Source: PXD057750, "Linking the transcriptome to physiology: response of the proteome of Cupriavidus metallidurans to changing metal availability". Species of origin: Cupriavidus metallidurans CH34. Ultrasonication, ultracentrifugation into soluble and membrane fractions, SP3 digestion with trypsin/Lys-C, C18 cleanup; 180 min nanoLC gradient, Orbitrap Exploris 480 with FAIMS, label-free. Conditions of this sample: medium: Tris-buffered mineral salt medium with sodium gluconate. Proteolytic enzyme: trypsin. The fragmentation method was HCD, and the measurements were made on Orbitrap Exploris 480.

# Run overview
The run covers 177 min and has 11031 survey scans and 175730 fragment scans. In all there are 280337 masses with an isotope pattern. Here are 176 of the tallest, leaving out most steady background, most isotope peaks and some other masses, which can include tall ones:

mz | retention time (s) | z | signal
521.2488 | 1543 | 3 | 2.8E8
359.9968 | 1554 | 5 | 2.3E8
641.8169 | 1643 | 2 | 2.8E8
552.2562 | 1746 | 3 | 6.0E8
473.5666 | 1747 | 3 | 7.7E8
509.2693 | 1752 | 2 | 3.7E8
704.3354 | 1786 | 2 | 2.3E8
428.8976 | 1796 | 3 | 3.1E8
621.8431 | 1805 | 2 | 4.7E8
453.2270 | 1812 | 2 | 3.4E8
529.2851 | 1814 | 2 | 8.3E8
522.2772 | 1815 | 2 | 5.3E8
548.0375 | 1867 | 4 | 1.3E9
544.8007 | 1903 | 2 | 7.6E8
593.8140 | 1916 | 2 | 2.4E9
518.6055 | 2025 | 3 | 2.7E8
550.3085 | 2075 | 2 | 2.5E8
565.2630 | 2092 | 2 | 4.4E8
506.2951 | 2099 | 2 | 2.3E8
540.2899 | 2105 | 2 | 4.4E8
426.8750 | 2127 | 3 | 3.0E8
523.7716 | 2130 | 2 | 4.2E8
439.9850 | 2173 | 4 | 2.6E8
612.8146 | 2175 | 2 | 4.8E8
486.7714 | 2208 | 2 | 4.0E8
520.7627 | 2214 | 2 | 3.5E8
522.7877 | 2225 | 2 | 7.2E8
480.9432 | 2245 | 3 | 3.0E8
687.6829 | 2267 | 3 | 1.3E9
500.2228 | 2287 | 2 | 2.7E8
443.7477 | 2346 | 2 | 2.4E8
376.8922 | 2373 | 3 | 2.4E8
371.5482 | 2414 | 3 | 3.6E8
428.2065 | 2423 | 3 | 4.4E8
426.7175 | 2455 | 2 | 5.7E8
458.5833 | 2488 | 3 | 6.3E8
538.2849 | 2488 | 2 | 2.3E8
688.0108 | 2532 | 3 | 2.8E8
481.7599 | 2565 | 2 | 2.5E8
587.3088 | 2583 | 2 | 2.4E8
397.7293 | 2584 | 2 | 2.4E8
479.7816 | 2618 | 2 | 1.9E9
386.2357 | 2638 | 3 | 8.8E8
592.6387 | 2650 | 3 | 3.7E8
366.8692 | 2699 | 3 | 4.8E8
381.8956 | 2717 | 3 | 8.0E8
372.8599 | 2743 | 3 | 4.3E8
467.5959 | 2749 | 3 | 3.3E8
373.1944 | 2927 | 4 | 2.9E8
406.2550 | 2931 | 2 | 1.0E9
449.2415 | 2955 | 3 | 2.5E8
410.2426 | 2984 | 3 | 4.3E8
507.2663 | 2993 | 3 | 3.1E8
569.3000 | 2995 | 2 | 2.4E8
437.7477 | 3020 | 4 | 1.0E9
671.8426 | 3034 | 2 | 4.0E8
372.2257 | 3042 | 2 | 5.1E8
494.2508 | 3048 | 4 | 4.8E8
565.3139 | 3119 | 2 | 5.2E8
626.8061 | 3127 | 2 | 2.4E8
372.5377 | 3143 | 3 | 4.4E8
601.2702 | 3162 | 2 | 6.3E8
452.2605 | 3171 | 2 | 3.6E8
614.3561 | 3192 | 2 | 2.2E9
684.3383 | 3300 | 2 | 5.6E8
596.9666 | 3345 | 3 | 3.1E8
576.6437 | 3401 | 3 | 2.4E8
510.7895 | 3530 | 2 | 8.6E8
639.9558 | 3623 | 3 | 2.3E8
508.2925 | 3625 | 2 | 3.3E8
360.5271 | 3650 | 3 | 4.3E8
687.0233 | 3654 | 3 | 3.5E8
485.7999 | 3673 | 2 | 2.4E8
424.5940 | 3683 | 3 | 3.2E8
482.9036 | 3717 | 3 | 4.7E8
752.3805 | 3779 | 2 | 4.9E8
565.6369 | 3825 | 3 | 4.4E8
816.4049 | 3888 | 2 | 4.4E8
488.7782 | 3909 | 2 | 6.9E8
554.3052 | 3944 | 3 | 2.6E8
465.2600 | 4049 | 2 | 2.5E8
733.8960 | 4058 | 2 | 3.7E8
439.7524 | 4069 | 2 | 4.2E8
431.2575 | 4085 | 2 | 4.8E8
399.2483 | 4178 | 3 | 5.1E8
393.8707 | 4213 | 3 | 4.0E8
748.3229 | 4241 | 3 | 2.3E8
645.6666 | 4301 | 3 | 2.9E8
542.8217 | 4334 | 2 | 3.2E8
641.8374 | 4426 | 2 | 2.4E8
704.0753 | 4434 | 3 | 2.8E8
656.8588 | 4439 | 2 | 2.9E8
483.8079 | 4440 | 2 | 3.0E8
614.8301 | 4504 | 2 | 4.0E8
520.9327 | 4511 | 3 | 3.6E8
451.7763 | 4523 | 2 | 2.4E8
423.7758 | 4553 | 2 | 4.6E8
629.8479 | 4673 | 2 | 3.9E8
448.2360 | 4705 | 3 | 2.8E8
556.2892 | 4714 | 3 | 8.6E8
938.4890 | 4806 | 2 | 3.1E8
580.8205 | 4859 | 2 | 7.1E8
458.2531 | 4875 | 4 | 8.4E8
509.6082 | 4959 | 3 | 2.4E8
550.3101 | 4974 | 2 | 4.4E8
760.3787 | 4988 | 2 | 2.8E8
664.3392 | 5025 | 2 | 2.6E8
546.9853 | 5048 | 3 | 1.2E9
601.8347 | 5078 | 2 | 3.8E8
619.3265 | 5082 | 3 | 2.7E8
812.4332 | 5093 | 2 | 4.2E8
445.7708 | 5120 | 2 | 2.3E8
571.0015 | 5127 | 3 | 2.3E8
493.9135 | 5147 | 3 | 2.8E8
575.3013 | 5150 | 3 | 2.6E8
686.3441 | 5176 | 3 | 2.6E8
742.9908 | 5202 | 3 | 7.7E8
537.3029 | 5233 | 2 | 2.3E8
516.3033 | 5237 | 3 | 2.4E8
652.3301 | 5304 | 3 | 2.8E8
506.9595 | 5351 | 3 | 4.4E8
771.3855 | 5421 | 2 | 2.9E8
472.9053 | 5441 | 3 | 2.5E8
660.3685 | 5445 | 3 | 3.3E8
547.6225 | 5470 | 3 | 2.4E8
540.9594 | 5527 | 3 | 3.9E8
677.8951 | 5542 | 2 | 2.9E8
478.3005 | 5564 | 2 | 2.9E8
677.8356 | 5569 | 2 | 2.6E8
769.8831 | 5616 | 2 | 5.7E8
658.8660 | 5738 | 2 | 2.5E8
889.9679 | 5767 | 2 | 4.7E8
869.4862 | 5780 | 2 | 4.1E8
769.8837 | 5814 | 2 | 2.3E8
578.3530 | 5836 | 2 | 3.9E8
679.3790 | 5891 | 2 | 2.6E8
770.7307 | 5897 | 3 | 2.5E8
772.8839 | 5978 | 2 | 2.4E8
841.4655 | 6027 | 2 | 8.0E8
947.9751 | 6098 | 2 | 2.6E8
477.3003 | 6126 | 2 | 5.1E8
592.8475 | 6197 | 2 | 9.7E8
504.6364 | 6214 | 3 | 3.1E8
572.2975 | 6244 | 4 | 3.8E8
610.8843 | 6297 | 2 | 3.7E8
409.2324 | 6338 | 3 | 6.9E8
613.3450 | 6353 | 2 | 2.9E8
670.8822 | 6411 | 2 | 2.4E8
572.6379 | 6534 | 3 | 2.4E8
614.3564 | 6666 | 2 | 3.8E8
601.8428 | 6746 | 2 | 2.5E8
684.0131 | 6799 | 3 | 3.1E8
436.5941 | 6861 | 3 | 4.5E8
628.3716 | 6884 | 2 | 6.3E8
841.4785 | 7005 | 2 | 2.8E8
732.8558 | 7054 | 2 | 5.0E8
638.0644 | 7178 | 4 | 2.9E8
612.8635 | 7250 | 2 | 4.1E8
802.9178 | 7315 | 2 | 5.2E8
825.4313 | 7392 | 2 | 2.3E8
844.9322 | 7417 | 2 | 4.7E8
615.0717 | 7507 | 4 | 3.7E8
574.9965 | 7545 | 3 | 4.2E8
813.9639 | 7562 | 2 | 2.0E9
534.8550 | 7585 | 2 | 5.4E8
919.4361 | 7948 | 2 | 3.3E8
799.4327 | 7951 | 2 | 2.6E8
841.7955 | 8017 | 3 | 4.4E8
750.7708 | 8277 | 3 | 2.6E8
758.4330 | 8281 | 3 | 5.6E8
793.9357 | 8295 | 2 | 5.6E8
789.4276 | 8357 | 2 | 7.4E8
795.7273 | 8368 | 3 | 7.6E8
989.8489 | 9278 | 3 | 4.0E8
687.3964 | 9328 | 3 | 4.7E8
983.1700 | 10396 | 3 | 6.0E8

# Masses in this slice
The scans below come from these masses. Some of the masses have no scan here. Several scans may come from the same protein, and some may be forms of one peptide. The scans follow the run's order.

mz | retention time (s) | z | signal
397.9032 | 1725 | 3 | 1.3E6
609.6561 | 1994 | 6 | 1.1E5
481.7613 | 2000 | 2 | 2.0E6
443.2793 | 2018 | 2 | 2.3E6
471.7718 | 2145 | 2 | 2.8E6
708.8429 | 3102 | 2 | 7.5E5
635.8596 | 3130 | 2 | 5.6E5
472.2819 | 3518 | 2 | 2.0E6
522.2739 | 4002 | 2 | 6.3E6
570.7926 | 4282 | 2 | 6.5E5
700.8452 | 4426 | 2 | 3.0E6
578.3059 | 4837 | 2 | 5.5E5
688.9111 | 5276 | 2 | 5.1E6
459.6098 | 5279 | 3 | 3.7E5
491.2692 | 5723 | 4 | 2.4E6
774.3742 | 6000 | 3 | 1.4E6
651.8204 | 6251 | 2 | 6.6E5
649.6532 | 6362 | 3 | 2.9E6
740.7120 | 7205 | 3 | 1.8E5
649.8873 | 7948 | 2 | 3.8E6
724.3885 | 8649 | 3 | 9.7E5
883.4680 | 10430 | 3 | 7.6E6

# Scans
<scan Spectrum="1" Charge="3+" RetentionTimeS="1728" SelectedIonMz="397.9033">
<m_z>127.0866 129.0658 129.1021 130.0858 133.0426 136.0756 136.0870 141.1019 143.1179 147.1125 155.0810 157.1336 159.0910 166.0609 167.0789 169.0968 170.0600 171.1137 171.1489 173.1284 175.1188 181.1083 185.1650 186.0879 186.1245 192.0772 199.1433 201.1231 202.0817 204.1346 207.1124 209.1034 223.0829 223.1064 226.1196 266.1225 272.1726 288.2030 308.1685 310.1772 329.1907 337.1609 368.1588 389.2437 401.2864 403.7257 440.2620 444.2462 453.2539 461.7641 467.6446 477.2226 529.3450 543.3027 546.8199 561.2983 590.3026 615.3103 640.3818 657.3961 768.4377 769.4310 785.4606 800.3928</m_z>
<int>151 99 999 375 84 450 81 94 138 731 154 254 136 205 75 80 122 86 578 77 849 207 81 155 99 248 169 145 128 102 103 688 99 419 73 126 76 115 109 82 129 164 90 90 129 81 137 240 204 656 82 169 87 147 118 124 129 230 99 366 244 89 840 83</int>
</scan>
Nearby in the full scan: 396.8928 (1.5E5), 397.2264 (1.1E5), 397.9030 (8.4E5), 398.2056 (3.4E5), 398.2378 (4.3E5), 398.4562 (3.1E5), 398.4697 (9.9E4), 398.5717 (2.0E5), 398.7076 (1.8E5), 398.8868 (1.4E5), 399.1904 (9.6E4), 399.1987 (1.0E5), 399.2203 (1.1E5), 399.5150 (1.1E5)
Putative peptide: VVAHQQQLLR
Certainty: 0.99
Source protein: Fused heptose 7-phosphate kinase heptose 1-phosphate adenyltransferase (rfaE, Q1LQG3)
Assigned peaks:
171.1489  a2
175.1188  y1
199.1433  b2
288.2030  y2
337.1609  int(AHQ)
401.2864  y3
453.2539  y7-17(2+)
461.7641  y7(2+)
529.3450  y4
546.8199  y9(2+)
640.3818  y5-17
768.4377  y6-17
785.4606  y6

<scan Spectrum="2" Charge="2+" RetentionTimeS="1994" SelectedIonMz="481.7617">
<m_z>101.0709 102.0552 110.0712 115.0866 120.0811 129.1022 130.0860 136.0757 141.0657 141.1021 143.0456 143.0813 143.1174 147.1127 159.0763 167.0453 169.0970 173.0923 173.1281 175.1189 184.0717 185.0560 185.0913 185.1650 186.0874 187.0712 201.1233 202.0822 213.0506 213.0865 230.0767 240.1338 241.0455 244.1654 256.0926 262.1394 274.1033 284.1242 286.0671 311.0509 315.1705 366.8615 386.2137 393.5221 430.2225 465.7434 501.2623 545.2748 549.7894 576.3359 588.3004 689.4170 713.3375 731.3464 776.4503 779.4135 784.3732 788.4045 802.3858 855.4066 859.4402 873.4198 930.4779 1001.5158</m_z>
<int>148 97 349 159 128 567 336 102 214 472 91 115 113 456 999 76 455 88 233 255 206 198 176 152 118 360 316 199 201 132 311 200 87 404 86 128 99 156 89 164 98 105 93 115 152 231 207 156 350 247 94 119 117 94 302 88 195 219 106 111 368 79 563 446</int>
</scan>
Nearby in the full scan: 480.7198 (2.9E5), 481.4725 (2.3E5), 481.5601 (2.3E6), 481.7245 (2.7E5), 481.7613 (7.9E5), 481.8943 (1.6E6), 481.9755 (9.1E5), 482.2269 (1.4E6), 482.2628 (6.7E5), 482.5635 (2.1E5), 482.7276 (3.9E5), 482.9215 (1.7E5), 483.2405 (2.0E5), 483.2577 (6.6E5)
Putative peptide: DASLNTTIK
Certainty: 0.99
Source protein: Fused heptose 7-phosphate kinase heptose 1-phosphate adenyltransferase (rfaE, Q1LQG3)
Assigned peaks:
129.1022  y1-18
130.0860  y1-17
147.1127  y1
159.0763  a2
187.0712  b2
256.0926  b3-18
274.1033  b3
576.3359  y5
689.4170  y6
776.4503  y7
Probable co-eluting peptide: NDDPAAASRPWDK/3 at m/z 481.56, with b2 230.0767, y2 262.1394, y4 545.2748, y6 788.4045, y7 859.4402, y8 930.4779, y9 1001.5158

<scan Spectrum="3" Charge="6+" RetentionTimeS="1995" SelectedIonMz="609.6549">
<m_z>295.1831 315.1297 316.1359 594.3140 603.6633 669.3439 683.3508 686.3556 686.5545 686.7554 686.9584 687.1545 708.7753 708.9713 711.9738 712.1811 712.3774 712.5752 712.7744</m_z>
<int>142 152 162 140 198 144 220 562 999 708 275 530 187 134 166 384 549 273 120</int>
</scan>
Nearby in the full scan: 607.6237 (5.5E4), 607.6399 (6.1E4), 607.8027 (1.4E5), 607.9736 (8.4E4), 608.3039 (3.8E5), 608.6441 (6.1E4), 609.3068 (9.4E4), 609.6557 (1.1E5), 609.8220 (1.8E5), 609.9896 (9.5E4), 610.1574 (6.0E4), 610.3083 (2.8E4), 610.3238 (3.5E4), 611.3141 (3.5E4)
Putative peptide: unidentified

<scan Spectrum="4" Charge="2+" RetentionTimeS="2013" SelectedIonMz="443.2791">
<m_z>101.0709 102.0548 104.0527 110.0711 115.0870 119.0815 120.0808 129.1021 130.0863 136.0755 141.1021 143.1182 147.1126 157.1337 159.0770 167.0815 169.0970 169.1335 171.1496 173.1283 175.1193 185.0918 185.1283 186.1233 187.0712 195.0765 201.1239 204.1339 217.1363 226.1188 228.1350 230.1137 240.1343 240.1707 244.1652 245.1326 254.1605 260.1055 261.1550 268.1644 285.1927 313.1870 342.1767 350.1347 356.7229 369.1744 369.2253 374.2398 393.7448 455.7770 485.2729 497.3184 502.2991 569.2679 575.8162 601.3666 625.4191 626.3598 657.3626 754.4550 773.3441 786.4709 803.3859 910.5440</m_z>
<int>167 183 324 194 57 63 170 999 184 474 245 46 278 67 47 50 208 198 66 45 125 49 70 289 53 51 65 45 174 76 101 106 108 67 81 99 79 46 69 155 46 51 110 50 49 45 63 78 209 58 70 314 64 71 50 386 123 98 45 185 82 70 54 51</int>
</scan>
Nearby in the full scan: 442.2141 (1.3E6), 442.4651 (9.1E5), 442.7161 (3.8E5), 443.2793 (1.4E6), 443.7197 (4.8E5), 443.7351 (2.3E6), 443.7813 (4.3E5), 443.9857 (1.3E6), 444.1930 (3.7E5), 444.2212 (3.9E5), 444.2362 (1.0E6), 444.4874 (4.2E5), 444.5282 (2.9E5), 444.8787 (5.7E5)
Putative peptide: LAAKAGNIK
Certainty: 0.75
Alternative assignments: another sequence or form 0.25
Source protein: Hypothetical ParB-like partition protein (parB, Q5NUY5), if the peptide is right
Assigned peaks:
129.1021  y1-18
130.0863  y1-17
147.1126  y1
157.1337  a2
185.1283  b2
374.2398  y3
485.2729  y5-17
502.2991  y5
626.3598  b7

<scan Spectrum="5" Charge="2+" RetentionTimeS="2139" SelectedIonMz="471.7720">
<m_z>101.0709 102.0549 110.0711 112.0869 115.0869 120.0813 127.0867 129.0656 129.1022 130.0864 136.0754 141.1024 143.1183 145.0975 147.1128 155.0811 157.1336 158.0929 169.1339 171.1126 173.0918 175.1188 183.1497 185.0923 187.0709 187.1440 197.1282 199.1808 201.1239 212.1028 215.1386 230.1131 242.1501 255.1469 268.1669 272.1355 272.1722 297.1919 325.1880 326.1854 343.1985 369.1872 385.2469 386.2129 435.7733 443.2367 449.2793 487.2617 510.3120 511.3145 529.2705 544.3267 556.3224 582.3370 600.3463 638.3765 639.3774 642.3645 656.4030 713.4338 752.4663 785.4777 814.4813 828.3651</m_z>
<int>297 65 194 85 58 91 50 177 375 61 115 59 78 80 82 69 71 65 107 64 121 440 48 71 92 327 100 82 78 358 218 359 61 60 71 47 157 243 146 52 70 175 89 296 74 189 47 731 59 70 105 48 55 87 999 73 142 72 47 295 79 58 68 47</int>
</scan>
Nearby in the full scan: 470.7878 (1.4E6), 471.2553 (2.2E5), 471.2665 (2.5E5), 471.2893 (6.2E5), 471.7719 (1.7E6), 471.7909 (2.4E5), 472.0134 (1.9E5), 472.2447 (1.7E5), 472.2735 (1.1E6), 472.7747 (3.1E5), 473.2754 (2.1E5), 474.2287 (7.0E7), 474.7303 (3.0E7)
Putative peptide: GATLITPNR
Certainty: 0.99
Source protein: Fused heptose 7-phosphate kinase heptose 1-phosphate adenyltransferase (rfaE, Q1LQG3)
Assigned peaks:
101.0709  a2
112.0869  R-17 immonium
129.0656  b2
145.0975  int(AT-28)
155.0811  int(AT-18)
158.0929  y1-17
173.0918  int(AT)
175.1188  y1
187.1440  int(TL-28)
197.1282  int(TL-18)
212.1028  b3-18
215.1386  int(TL)
230.1131  b3
272.1355  y2-17
325.1880  b4-18
343.1985  b4
369.1872  y3-17
386.2129  y3
487.2617  y4
582.3370  y5-18
600.3463  y5
713.4338  y6
814.4813  y7

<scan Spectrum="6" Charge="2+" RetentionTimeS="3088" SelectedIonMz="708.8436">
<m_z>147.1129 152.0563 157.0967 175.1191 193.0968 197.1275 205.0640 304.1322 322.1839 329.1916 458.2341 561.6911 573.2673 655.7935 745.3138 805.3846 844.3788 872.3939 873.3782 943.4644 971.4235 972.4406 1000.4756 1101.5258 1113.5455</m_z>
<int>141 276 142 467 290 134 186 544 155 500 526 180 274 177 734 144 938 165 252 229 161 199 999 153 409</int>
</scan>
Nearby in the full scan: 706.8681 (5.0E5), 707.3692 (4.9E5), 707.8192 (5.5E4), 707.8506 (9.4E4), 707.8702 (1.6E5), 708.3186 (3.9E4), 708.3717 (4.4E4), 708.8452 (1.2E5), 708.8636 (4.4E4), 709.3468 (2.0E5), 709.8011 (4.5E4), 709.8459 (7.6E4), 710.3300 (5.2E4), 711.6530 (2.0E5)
Putative peptide: VGM[+15.9949]LGVVGDDEPGR
Certainty: 0.99
Source protein: Fused heptose 7-phosphate kinase heptose 1-phosphate adenyltransferase (rfaE, Q1LQG3)
Assigned peaks:
157.0967  b2
175.1191  y1
205.0640  int(GM[+15.9949])
304.1322  b3
329.1916  y3
458.2341  y4
573.2673  y5
745.3138  y7
844.3788  y8
943.4644  y9
1000.4756  y10
1113.5455  y11

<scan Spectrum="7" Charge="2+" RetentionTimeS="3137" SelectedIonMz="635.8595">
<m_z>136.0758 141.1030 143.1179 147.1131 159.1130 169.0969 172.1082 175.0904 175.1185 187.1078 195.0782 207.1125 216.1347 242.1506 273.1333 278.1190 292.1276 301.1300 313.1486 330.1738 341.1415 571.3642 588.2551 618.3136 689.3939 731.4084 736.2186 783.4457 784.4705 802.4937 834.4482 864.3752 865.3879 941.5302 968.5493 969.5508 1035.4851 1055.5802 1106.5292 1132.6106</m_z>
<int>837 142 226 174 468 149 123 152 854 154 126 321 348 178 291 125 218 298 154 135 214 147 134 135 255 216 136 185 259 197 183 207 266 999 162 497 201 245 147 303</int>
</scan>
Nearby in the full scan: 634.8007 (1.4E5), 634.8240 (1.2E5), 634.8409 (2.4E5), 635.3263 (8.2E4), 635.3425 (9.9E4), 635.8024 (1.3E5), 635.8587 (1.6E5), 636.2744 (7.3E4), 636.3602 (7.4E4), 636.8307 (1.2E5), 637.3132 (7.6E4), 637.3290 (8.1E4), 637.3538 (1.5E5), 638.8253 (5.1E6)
Putative peptide: SKNPISLDQIR
Certainty: 0.70
Alternative assignments: another sequence or form 0.30
Source protein: Fused heptose 7-phosphate kinase heptose 1-phosphate adenyltransferase (rfaE, Q1LQG3), if the peptide is right
Assigned peaks:
175.1185  y1
216.1347  b2
313.1486  b3-17
330.1738  b3
731.4084  y6
941.5302  y8
1055.5802  y9

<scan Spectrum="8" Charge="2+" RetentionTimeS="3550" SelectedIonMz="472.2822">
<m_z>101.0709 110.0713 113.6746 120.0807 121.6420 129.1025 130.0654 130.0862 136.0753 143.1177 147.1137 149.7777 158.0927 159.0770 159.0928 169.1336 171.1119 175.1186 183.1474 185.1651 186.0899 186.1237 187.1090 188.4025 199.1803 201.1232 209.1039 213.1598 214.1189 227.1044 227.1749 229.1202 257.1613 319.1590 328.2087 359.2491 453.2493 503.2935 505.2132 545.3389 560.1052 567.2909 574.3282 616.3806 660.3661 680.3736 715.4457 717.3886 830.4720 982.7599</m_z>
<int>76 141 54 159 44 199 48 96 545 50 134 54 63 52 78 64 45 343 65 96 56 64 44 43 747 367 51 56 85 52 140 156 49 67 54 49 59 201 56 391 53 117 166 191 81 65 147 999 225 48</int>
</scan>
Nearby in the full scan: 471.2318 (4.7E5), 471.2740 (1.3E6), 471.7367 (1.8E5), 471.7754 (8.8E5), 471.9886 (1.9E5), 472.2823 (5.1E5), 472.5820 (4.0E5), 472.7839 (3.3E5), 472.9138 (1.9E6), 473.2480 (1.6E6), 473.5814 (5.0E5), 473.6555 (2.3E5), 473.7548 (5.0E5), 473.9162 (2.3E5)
Putative peptide: LLGDASIVR
Certainty: 0.90
Source protein: 3-methyl-adenine DNA glycosylase I, constitutive (tag, Q1LHV0)
Assigned peaks:
143.1177  int(LG-28)
158.0927  y1-17
159.0770  int(AS)
171.1119  int(LG)
175.1186  y1
185.1651  int(IV-28)
199.1803  a2
201.1232  int(SI)
213.1598  int(IV)
227.1749  b2
257.1613  y2-17
545.3389  y5
660.3661  y6
717.3886  y7
830.4720  y8

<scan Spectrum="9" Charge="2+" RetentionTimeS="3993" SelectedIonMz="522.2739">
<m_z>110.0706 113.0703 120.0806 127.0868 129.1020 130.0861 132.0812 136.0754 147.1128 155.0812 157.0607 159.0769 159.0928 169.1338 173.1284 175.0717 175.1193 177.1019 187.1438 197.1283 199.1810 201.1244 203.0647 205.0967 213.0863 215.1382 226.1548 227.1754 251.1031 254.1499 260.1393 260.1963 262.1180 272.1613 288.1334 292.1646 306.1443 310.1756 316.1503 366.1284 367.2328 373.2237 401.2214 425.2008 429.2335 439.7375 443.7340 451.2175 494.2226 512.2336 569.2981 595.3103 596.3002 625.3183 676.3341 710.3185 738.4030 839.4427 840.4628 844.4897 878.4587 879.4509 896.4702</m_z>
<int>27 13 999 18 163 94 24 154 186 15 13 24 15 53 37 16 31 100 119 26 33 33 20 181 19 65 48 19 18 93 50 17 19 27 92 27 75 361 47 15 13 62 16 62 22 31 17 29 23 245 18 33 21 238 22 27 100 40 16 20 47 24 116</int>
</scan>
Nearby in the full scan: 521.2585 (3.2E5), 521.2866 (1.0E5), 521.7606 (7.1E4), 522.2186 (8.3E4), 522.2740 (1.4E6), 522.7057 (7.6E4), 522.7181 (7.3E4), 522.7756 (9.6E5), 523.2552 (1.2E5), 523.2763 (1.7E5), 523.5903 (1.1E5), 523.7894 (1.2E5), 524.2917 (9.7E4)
Putative peptide: FGTLISDYK
Certainty: 0.99
Source protein: Fused heptose 7-phosphate kinase heptose 1-phosphate adenyltransferase (rfaE, Q1LQG3)
Assigned peaks:
120.0806  F immonium
129.1020  y1-18
130.0861  y1-17
136.0754  Y immonium
147.1128  y1
159.0769  int(GT)
173.1284  int(IS-28)
175.0717  int(SD-28)
177.1019  a2
187.1438  int(TL-28)
197.1283  int(TL-18)
199.1810  int(LI-28)
201.1244  int(IS)
203.0647  int(SD)
205.0967  b2
215.1382  int(TL)
227.1754  int(LI)
254.1499  int(GTL-18)
272.1613  int(GTL)
288.1334  b3-18
292.1646  y2-18
306.1443  b3
310.1756  y2
316.1503  int(ISD)
366.1284  int(SDY)
401.2214  b4-18
425.2008  y3
429.2335  int(LISD)
439.7375  y8-18(2+)
494.2226  y4-18
512.2336  y4
625.3183  y5
738.4030  y6
839.4427  y7
878.4587  y8-18
879.4509  y8-17
896.4702  y8

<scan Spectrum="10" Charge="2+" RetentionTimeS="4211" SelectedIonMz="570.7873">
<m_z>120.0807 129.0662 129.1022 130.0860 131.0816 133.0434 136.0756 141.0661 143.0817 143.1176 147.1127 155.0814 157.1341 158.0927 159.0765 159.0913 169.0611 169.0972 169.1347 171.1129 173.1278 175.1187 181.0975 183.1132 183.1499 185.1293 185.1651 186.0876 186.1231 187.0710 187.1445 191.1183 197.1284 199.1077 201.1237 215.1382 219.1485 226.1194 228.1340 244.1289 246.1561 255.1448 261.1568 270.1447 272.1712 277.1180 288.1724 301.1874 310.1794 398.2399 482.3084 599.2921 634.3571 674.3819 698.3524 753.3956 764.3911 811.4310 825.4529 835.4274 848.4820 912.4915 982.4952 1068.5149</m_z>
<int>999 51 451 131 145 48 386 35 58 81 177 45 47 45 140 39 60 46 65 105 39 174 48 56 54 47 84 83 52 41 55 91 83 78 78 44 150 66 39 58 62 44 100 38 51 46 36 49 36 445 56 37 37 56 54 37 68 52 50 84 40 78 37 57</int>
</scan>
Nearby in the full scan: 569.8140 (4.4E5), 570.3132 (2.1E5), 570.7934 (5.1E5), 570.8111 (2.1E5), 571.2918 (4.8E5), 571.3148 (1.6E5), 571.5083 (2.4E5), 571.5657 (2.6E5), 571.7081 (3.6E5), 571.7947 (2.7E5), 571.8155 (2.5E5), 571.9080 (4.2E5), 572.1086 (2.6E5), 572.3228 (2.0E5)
Putative peptide: SAFANFEINK
Certainty: 0.99
Source protein: 3-methyl-adenine DNA glycosylase I, constitutive (tag, Q1LHV0)
Assigned peaks:
120.0807  F immonium
129.1022  y1-18
130.0860  y1-17
131.0816  a2
141.0661  b2-18
147.1127  y1
159.0765  b2
244.1289  y2-17
261.1568  y2
764.3911  y6
835.4274  y7
982.4952  y8

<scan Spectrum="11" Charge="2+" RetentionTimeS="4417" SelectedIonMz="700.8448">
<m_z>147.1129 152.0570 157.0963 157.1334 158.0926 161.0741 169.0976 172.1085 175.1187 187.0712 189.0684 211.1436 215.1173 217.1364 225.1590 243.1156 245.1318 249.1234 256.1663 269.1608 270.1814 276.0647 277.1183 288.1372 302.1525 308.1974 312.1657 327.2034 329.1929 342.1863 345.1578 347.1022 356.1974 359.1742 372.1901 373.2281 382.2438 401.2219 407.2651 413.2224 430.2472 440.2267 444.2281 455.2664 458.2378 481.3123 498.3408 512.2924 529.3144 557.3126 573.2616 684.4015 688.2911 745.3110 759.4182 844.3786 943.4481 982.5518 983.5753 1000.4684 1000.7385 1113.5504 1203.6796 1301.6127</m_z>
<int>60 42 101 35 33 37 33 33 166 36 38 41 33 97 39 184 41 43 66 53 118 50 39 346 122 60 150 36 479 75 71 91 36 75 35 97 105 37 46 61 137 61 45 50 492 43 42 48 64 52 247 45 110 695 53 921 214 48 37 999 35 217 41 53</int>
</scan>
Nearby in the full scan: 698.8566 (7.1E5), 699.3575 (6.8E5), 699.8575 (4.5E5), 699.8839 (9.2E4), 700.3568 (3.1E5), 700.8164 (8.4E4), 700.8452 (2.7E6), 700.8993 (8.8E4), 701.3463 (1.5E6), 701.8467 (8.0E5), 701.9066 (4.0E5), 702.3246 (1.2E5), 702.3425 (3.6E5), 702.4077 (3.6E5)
Against scan 6, the neutral mass is about 16.00 Da lighter. The peaks in common include that scan's b2, y1, y3, y5, y7, y8, y10 and y11. Shifted by that mass: that scan's b3 to 288.1372.
Putative peptide: VGMLGVVGDDEPGR
Certainty: 0.99
Source protein: Fused heptose 7-phosphate kinase heptose 1-phosphate adenyltransferase (rfaE, Q1LQG3)
Assigned peaks:
157.0963  b2
158.0926  y1-17
161.0741  int(GM-28)
175.1187  y1
189.0684  int(GM)
217.1364  int(ML-28)
245.1318  int(ML)
256.1663  int(GVV)
270.1814  int(LGV)
288.1372  b3
302.1525  int(GML)
312.1657  y3-17
329.1929  y3
359.1742  int(GMLG)
373.2281  a4
401.2219  b4
430.2472  a5
440.2267  y4-18
458.2378  b5
529.3144  a6
557.3126  b6
573.2616  y5
688.2911  y6
745.3110  y7
844.3786  y8
943.4481  b10
1000.4684  y10
1113.5504  y11
1301.6127  y13

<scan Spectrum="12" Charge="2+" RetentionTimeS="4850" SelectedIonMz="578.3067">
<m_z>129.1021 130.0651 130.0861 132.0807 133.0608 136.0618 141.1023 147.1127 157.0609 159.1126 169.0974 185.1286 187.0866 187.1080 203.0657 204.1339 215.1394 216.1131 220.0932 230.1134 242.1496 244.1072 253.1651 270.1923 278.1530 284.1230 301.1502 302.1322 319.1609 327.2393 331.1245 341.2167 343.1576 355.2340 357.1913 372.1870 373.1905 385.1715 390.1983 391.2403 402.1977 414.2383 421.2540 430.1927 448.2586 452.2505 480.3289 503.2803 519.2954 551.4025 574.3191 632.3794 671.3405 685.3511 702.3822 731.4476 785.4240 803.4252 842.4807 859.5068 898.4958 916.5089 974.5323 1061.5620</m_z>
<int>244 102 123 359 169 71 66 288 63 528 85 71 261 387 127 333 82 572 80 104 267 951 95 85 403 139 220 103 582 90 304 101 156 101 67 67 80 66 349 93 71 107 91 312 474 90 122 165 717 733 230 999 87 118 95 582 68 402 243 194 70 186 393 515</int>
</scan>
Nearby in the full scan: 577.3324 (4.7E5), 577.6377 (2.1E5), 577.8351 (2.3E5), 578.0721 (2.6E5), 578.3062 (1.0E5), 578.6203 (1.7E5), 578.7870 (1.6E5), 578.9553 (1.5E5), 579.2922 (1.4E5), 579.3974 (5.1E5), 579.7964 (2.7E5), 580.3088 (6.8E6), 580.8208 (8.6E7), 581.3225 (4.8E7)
Putative peptide: TQAAIAEQAGVP
Certainty: 0.65
Alternative assignments: another sequence or form 0.35
Source protein: Hypothetical ParB-like partition protein (parB, Q5NUY5), if the peptide is right
Assigned peaks:
215.1394  y2
230.1134  b2
284.1230  b3-17
301.1502  b3
372.1870  b4
671.3405  y7
685.3511  b7

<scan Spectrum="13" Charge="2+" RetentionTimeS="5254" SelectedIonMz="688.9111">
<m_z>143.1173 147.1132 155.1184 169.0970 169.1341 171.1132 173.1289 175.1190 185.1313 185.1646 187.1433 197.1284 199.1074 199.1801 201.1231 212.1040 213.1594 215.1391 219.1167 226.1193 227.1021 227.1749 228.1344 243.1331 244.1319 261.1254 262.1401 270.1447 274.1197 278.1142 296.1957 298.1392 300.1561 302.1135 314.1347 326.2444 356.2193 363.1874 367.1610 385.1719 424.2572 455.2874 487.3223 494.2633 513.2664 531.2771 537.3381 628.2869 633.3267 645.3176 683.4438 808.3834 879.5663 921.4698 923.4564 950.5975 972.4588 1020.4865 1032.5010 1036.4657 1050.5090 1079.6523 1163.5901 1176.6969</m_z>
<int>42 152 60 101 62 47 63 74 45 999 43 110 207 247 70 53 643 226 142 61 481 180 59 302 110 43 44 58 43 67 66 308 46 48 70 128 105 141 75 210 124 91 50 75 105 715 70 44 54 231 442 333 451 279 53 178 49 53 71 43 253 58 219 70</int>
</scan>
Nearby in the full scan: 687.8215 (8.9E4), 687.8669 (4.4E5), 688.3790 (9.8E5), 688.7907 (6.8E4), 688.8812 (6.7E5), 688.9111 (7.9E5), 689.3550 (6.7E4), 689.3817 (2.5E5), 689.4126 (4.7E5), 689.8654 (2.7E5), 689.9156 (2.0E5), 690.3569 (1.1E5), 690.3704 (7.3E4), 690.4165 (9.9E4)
Putative peptide: ISPEAPVPVVQIK
Certainty: 0.99
Source protein: Fused heptose 7-phosphate kinase heptose 1-phosphate adenyltransferase (rfaE, Q1LQG3)
Assigned peaks:
147.1132  y1
173.1289  a2
201.1231  b2
487.3223  y4
683.4438  y6
879.5663  y8
950.5975  y9
1079.6523  y10
1176.6969  y11
Probable co-eluting peptide: VILEIYNPATDK/2 at m/z 688.38, with b2 213.1594, y2 262.1401, b3 326.2444, y3 363.1874, b4 455.2874, y5 531.2771, y6 645.3176, y7 808.3834, y8 921.4698, y9 1050.5090, y10 1163.5901

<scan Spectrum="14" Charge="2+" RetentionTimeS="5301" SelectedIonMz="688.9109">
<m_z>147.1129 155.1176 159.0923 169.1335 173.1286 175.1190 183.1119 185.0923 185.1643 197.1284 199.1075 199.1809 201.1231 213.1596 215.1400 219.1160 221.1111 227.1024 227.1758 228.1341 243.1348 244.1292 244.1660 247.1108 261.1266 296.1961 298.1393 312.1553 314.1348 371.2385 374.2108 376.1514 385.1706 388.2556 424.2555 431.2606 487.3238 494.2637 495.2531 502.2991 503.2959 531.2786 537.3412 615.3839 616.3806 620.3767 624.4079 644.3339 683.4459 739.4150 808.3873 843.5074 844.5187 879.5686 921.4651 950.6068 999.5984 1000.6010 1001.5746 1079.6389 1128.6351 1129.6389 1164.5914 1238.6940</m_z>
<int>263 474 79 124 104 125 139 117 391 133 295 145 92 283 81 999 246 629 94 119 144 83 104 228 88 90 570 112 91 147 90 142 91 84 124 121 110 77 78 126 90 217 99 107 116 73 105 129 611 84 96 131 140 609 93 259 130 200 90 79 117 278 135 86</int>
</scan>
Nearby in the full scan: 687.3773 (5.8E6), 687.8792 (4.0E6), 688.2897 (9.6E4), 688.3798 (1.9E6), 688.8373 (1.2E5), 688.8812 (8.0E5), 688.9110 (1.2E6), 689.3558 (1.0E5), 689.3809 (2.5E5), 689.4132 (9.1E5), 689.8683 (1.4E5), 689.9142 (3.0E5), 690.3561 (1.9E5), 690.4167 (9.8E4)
The same precursor as scan 13. The peaks in common include that scan's b2, y1, y4, y6, y8, y9 and y10.
Putative peptide: ISPEAPVPVVQIK
Certainty: 0.99
Source protein: Fused heptose 7-phosphate kinase heptose 1-phosphate adenyltransferase (rfaE, Q1LQG3)
Assigned peaks:
147.1129  y1
173.1286  a2
183.1119  b2-18
201.1231  b2
296.1961  int(VPV)
298.1393  int(PEA)
314.1348  int(SPE)
385.1706  int(SPEA)
388.2556  y3
424.2555  int(PVVQ)
487.3238  y4
494.2637  int(PEAPV)
537.3412  int(PVVQI)
620.3767  int(PVPVVQ)
683.4459  y6
879.5686  y8
950.6068  y9
1079.6389  y10
Probable co-eluting peptide: M[+15.9949]VEGVNILANAVK/2 at m/z 687.38, with b2 247.1108, b3 376.1514, y4 431.2606, y5 502.2991, y6 615.3839

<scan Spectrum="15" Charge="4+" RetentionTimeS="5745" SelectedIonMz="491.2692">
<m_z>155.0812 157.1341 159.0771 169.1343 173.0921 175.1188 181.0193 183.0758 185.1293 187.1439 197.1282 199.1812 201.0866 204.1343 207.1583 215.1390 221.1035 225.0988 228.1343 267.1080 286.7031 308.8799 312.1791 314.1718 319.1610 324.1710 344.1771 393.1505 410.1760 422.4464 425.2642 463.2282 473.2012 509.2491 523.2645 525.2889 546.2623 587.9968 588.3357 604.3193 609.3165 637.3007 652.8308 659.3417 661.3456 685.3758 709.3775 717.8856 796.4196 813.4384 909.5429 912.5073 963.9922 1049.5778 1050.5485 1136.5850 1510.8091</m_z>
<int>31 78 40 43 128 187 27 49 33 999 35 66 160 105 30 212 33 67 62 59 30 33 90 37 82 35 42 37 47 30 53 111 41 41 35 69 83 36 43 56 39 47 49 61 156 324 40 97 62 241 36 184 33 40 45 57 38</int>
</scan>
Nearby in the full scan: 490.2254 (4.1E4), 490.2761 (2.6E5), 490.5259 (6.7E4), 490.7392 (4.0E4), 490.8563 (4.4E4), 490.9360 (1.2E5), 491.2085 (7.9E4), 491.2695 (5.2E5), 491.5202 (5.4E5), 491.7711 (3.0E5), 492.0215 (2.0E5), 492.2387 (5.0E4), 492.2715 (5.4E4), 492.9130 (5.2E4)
Putative peptide: TLEALLNASHVQPYLHR
Certainty: 0.99
Source protein: Fused heptose 7-phosphate kinase heptose 1-phosphate adenyltransferase (rfaE, Q1LQG3)
Assigned peaks:
157.1341  int(AL-28)
159.0771  int(AS)
173.0921  int(EA-28)
175.1188  y1
183.0758  int(EA-18)
185.1293  int(AL)
187.1439  a2
197.1282  b2-18
201.0866  int(EA)
215.1390  b2
225.0988  int(SH)
228.1343  int(LN)
312.1791  y2
314.1718  int(LEA)
344.1771  b3
410.1760  int(NASH)
425.2642  y3
525.2889  y8(2+)
588.3357  y4
604.3193  y10(2+)
652.8308  y11-17(2+)
661.3456  y11(2+)
685.3758  y5
709.3775  y12-17(2+)
717.8856  y12(2+)
796.4196  y6-17
813.4384  y6
912.5073  y7
1049.5778  y8
1050.5485  b10
1136.5850  y9

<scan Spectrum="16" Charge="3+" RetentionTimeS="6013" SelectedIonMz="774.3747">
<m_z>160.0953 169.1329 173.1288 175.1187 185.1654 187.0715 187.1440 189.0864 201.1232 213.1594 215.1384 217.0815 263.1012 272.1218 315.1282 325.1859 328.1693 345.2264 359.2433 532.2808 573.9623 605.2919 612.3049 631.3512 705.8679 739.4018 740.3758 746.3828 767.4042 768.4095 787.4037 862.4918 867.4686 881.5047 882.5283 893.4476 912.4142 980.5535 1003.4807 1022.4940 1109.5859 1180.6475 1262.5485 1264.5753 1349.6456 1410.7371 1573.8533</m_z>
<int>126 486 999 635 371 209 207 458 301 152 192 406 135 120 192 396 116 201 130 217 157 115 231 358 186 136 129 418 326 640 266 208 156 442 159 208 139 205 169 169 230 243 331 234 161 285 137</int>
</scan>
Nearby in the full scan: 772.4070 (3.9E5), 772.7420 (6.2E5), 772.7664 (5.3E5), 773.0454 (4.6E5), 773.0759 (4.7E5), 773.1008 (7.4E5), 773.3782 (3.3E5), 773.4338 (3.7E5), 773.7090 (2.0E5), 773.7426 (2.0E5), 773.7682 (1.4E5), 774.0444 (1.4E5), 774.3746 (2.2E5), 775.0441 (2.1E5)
Putative peptide: SEEGMTLYTEAEVLHVSAQAR
Certainty: 0.99
Source protein: Fused heptose 7-phosphate kinase heptose 1-phosphate adenyltransferase (rfaE, Q1LQG3)
Assigned peaks:
175.1187  y1
189.0864  a2
217.0815  b2
532.2808  y5
631.3512  y6
705.8679  y13(2+)
768.4095  y7
787.4037  y14(2+)
881.5047  y8
980.5535  y9
1109.5859  y10
1180.6475  y11
1410.7371  y13

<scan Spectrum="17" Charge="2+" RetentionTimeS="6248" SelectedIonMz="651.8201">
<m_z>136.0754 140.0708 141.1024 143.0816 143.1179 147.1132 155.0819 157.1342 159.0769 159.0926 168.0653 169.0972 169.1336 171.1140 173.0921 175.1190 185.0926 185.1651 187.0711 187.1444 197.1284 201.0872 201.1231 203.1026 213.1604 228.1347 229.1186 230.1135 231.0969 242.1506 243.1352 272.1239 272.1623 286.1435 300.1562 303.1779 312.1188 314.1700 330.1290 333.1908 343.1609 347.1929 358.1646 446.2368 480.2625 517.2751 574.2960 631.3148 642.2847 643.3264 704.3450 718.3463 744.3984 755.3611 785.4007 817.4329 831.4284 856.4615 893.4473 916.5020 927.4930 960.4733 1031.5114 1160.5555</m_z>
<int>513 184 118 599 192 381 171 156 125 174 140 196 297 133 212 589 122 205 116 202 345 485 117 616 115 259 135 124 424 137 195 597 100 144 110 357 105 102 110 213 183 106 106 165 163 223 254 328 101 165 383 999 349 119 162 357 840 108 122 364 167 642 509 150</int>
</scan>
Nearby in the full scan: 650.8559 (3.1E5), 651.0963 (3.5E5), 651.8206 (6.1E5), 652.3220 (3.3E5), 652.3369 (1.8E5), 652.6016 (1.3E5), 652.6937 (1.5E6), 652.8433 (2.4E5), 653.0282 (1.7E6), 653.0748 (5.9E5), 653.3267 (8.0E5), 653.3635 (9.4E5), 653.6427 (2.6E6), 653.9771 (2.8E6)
Putative peptide: TESSLAAYFWK
Certainty: 0.80
Alternative assignments: another sequence or form 0.20
Source protein: 3-methyl-adenine DNA glycosylase I, constitutive (tag, Q1LHV0), if the peptide is right
Assigned peaks:
136.0754  Y immonium
147.1132  y1
159.0926  W immonium
203.1026  a2
231.0969  b2
333.1908  y2
480.2625  y3
643.3264  y4
785.4007  y6
Probable co-eluting peptide: VQLQTTQGAIVIELDAEK/3 at m/z 652.69, with b2 228.1347, y3 347.1929, y6 704.3450, y7 817.4329, y8 916.5020, b9 927.4930

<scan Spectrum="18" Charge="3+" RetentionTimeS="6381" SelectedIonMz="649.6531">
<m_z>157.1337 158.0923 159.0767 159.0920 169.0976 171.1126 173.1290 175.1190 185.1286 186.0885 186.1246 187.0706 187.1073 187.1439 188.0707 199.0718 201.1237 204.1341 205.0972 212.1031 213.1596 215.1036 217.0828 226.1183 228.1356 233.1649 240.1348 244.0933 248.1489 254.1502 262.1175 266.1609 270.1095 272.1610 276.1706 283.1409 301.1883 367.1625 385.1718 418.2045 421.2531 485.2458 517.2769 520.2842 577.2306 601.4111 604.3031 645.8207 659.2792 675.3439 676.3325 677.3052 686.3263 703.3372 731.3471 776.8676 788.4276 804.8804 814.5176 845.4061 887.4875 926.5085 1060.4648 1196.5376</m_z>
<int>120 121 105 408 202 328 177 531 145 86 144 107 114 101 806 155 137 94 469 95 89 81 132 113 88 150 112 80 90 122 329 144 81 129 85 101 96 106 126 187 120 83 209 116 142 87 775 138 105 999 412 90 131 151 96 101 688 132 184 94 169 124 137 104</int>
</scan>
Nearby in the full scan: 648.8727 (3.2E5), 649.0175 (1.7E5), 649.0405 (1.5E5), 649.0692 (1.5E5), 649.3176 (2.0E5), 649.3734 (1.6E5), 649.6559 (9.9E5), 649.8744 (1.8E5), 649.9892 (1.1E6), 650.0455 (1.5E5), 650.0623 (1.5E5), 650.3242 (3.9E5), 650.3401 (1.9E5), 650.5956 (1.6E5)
Putative peptide: VDFENAPASEVLASVQDR
Certainty: 0.90
Source protein: Fused heptose 7-phosphate kinase heptose 1-phosphate adenyltransferase (rfaE, Q1LQG3)
Assigned peaks:
158.0923  y1-17
175.1190  y1
187.1073  a2
215.1036  b2
240.1348  int(APA)
254.1502  int(LAS-18)
272.1610  int(LAS)
283.1409  int(NAP)
385.1718  int(PASE)
418.2045  y3
517.2769  y4
604.3031  y5
659.2792  b6-17
675.3439  y6
788.4276  y7
887.4875  y8
1060.4648  b10

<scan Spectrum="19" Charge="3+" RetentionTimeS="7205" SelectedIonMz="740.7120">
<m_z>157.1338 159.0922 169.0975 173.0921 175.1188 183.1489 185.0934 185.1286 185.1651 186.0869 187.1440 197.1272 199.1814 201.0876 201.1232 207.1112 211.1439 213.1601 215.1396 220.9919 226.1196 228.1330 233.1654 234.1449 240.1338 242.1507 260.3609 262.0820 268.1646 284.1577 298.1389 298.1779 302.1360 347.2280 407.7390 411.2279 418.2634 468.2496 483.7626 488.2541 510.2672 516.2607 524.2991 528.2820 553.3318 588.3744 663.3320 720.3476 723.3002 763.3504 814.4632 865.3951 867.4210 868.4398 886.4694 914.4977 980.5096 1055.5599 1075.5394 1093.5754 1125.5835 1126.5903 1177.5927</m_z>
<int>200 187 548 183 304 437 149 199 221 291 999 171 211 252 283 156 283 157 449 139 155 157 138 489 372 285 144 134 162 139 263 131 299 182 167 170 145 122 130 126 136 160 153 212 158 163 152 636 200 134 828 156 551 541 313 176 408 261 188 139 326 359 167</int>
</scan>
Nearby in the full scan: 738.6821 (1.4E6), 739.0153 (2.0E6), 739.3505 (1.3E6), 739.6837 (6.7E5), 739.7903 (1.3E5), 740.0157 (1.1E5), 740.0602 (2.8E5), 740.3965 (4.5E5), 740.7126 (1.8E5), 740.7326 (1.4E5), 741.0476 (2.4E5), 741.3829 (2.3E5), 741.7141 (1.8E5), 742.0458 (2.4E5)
Putative peptide: TLTAEVLQGMTTC[+57.0215]PEAVALSK
Certainty: 0.90
Source protein: 3-methyl-adenine DNA glycosylase I, constitutive (tag, Q1LHV0)
Assigned peaks:
187.1440  a2
197.1272  b2-18
201.1232  y4-17(2+)
215.1396  b2
234.1449  y2
242.1507  int(AVA)
298.1389  int(PEA)
298.1779  b3-18
302.1360  int(TAE)
347.2280  y3
407.7390  y8(2+)
418.2634  y4
516.2607  b5
588.3744  y6
814.4632  y8
1075.5394  y10

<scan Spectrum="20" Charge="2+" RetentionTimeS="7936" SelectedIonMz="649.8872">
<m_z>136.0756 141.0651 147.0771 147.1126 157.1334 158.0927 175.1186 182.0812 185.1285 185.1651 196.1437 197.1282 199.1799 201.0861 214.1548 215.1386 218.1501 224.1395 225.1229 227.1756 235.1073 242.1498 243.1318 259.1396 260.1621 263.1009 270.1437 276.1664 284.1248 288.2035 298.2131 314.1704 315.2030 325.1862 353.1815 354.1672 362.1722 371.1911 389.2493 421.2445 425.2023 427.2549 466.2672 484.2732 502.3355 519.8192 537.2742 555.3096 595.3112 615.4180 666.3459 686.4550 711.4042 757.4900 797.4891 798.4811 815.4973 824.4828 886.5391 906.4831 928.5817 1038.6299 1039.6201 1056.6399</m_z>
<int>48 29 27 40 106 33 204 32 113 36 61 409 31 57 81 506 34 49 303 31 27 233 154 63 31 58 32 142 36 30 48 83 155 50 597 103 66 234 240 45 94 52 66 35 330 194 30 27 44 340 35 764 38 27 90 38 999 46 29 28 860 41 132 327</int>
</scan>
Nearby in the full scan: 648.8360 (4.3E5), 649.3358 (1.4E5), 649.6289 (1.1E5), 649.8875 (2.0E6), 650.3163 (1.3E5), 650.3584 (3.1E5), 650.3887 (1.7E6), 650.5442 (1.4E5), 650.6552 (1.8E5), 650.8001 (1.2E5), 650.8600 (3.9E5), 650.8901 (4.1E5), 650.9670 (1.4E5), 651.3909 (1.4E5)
Putative peptide: ELQLEALLLTR
Certainty: 0.99
Source protein: Fused heptose 7-phosphate kinase heptose 1-phosphate adenyltransferase (rfaE, Q1LQG3)
Assigned peaks:
157.1334  int(AL-28)
158.0927  y1-17
175.1186  y1
185.1285  int(AL)
199.1799  int(LL-28)
201.0861  int(EA)
214.1548  int(LQ-28)
215.1386  a2
225.1229  b2-18
227.1756  int(LL)
242.1498  int(LQ)
243.1318  b2
259.1396  y2-17
276.1664  y2
298.2131  int(ALL)
314.1704  int(LEA)
353.1815  b3-18
354.1672  b3-17
371.1911  b3
389.2493  y3
427.2549  int(LEAL)
466.2672  b4-18
484.2732  b4
502.3355  y4
519.8192  y9-18(2+)
595.3112  b5-18
615.4180  y5
666.3459  b6-18
686.4550  y6
797.4891  y7-18
815.4973  y7
928.5817  y8
1038.6299  y9-18
1039.6201  y9-17
1056.6399  y9

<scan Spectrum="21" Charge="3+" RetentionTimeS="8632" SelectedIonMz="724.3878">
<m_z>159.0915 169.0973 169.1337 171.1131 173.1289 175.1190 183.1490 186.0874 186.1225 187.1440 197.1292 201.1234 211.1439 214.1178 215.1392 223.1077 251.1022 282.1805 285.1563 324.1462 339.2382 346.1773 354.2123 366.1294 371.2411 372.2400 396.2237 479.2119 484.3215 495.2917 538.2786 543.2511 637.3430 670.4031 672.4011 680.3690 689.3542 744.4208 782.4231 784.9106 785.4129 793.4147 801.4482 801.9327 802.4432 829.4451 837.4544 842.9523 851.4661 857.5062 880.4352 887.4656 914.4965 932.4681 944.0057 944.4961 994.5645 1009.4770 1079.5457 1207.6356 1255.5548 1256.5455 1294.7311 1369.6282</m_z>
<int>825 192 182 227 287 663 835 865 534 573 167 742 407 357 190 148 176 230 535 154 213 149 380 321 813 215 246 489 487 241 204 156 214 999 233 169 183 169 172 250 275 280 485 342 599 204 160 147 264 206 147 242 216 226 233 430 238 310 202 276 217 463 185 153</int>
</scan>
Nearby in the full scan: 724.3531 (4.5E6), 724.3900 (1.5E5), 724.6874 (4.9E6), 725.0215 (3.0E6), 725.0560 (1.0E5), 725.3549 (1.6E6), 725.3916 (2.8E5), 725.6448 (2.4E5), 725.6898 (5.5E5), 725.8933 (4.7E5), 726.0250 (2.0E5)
Putative peptide: no reliable match
Several fragments fit a peptide of similar m/z: TLWHVQDEMDLMWIPVR/3 at m/z 723.69, with y1 175.1190, b2 215.1392, y3 371.2411, y4 484.3215, b4 538.2786, b5 637.3430, y5 670.4031, y6 801.4482, b7 880.4352, b8 1009.4770

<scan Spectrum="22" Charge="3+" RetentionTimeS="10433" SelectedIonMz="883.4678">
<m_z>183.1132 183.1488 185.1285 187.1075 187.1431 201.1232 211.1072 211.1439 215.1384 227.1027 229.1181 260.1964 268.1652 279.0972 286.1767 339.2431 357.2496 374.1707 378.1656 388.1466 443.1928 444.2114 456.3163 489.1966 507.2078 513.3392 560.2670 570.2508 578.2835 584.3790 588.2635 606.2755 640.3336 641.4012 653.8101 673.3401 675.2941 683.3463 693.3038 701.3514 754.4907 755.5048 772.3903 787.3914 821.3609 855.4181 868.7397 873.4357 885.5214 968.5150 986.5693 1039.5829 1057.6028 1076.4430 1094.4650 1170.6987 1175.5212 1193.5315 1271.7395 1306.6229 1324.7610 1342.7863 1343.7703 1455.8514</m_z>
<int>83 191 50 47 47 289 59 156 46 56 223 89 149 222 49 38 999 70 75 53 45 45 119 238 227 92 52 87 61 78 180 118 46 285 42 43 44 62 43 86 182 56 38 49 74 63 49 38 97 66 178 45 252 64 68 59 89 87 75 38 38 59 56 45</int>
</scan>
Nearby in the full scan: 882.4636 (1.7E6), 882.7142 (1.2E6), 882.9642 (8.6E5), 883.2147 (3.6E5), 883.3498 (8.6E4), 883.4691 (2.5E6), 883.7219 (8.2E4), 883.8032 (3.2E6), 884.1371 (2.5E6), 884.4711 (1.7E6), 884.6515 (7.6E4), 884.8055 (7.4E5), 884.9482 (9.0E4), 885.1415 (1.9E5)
Putative peptide: EVYDVSGAGDTVIATLATMLGAGVPLK
Certainty: 0.99
Source protein: Fused heptose 7-phosphate kinase heptose 1-phosphate adenyltransferase (rfaE, Q1LQG3)
Assigned peaks:
183.1488  int(PL-28)
185.1285  int(IA)
187.1075  int(VS)
187.1431  int(TL-28)
201.1232  a2
211.1072  b2-18
211.1439  int(PL)
215.1384  int(TL)
229.1181  b2
260.1964  y2
268.1652  int(IAT-18)
279.0972  int(YD)
286.1767  int(IAT)
357.2496  y3
374.1707  b3-18
378.1656  int(VYD)
456.3163  y4
489.1966  b4-18
507.2078  b4
513.3392  y5
578.2835  a5
584.3790  y6
588.2635  b5-18
606.2755  b5
641.4012  y7
675.2941  b6-18
693.3038  b6
754.4907  y8
821.3609  b8
885.5214  y9
986.5693  y10
1039.5829  y11-18
1057.6028  y11
1076.4430  b11-18
1094.4650  b11
1170.6987  y12
1175.5212  b12-18
1193.5315  b12
1271.7395  y13
1306.6229  b13
1324.7610  y14-18
1342.7863  y14
1455.8514  y15

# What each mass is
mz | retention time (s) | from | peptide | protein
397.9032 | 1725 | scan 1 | VVAHQQQLLR | rfaE
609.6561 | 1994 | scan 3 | unassigned | -
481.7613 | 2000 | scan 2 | DASLNTTIK | rfaE
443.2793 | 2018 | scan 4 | LAAKAGNIK (uncertain) | parB, if the peptide is right
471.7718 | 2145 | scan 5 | GATLITPNR | rfaE
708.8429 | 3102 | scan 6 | VGM[+15.9949]LGVVGDDEPGR | rfaE
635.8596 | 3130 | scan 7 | SKNPISLDQIR (uncertain) | rfaE, if the peptide is right
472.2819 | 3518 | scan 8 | LLGDASIVR | tag
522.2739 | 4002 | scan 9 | FGTLISDYK | rfaE
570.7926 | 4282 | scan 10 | SAFANFEINK | tag
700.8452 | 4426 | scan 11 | VGMLGVVGDDEPGR | rfaE
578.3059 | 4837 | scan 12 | TQAAIAEQAGVP (uncertain) | parB, if the peptide is right
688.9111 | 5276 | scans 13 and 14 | ISPEAPVPVVQIK | rfaE
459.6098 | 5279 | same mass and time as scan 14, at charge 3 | ISPEAPVPVVQIK | rfaE
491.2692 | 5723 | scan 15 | TLEALLNASHVQPYLHR | rfaE
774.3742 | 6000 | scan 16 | SEEGMTLYTEAEVLHVSAQAR | rfaE
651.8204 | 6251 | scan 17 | TESSLAAYFWK (uncertain) | tag, if the peptide is right
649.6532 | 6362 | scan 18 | VDFENAPASEVLASVQDR | rfaE
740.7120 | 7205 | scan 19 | TLTAEVLQGMTTC[+57.0215]PEAVALSK | tag
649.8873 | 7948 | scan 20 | ELQLEALLLTR | rfaE
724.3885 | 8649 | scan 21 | unassigned | -
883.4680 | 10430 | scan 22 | EVYDVSGAGDTVIATLATMLGAGVPLK | rfaE

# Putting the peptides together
- Scans 1, 2, 5, 6, 9, 11, 13, 14, 15, 16, 18, 20 and 22: 11 peptides of Fused heptose 7-phosphate kinase heptose 1-phosphate adenyltransferase (rfaE, Q1LQG3). These scans cover residues 35-47, 70-109, 112-148, 191-199 and 225-283 of its 314 residues. Scan 7 may belong here too.
- Scans 8, 10 and 19: 3 peptides of 3-methyl-adenine DNA glycosylase I, constitutive (tag, Q1LHV0). These scans cover residues 68-77, 89-97 and 139-159 of its 208 residues. Scan 17 may belong here too.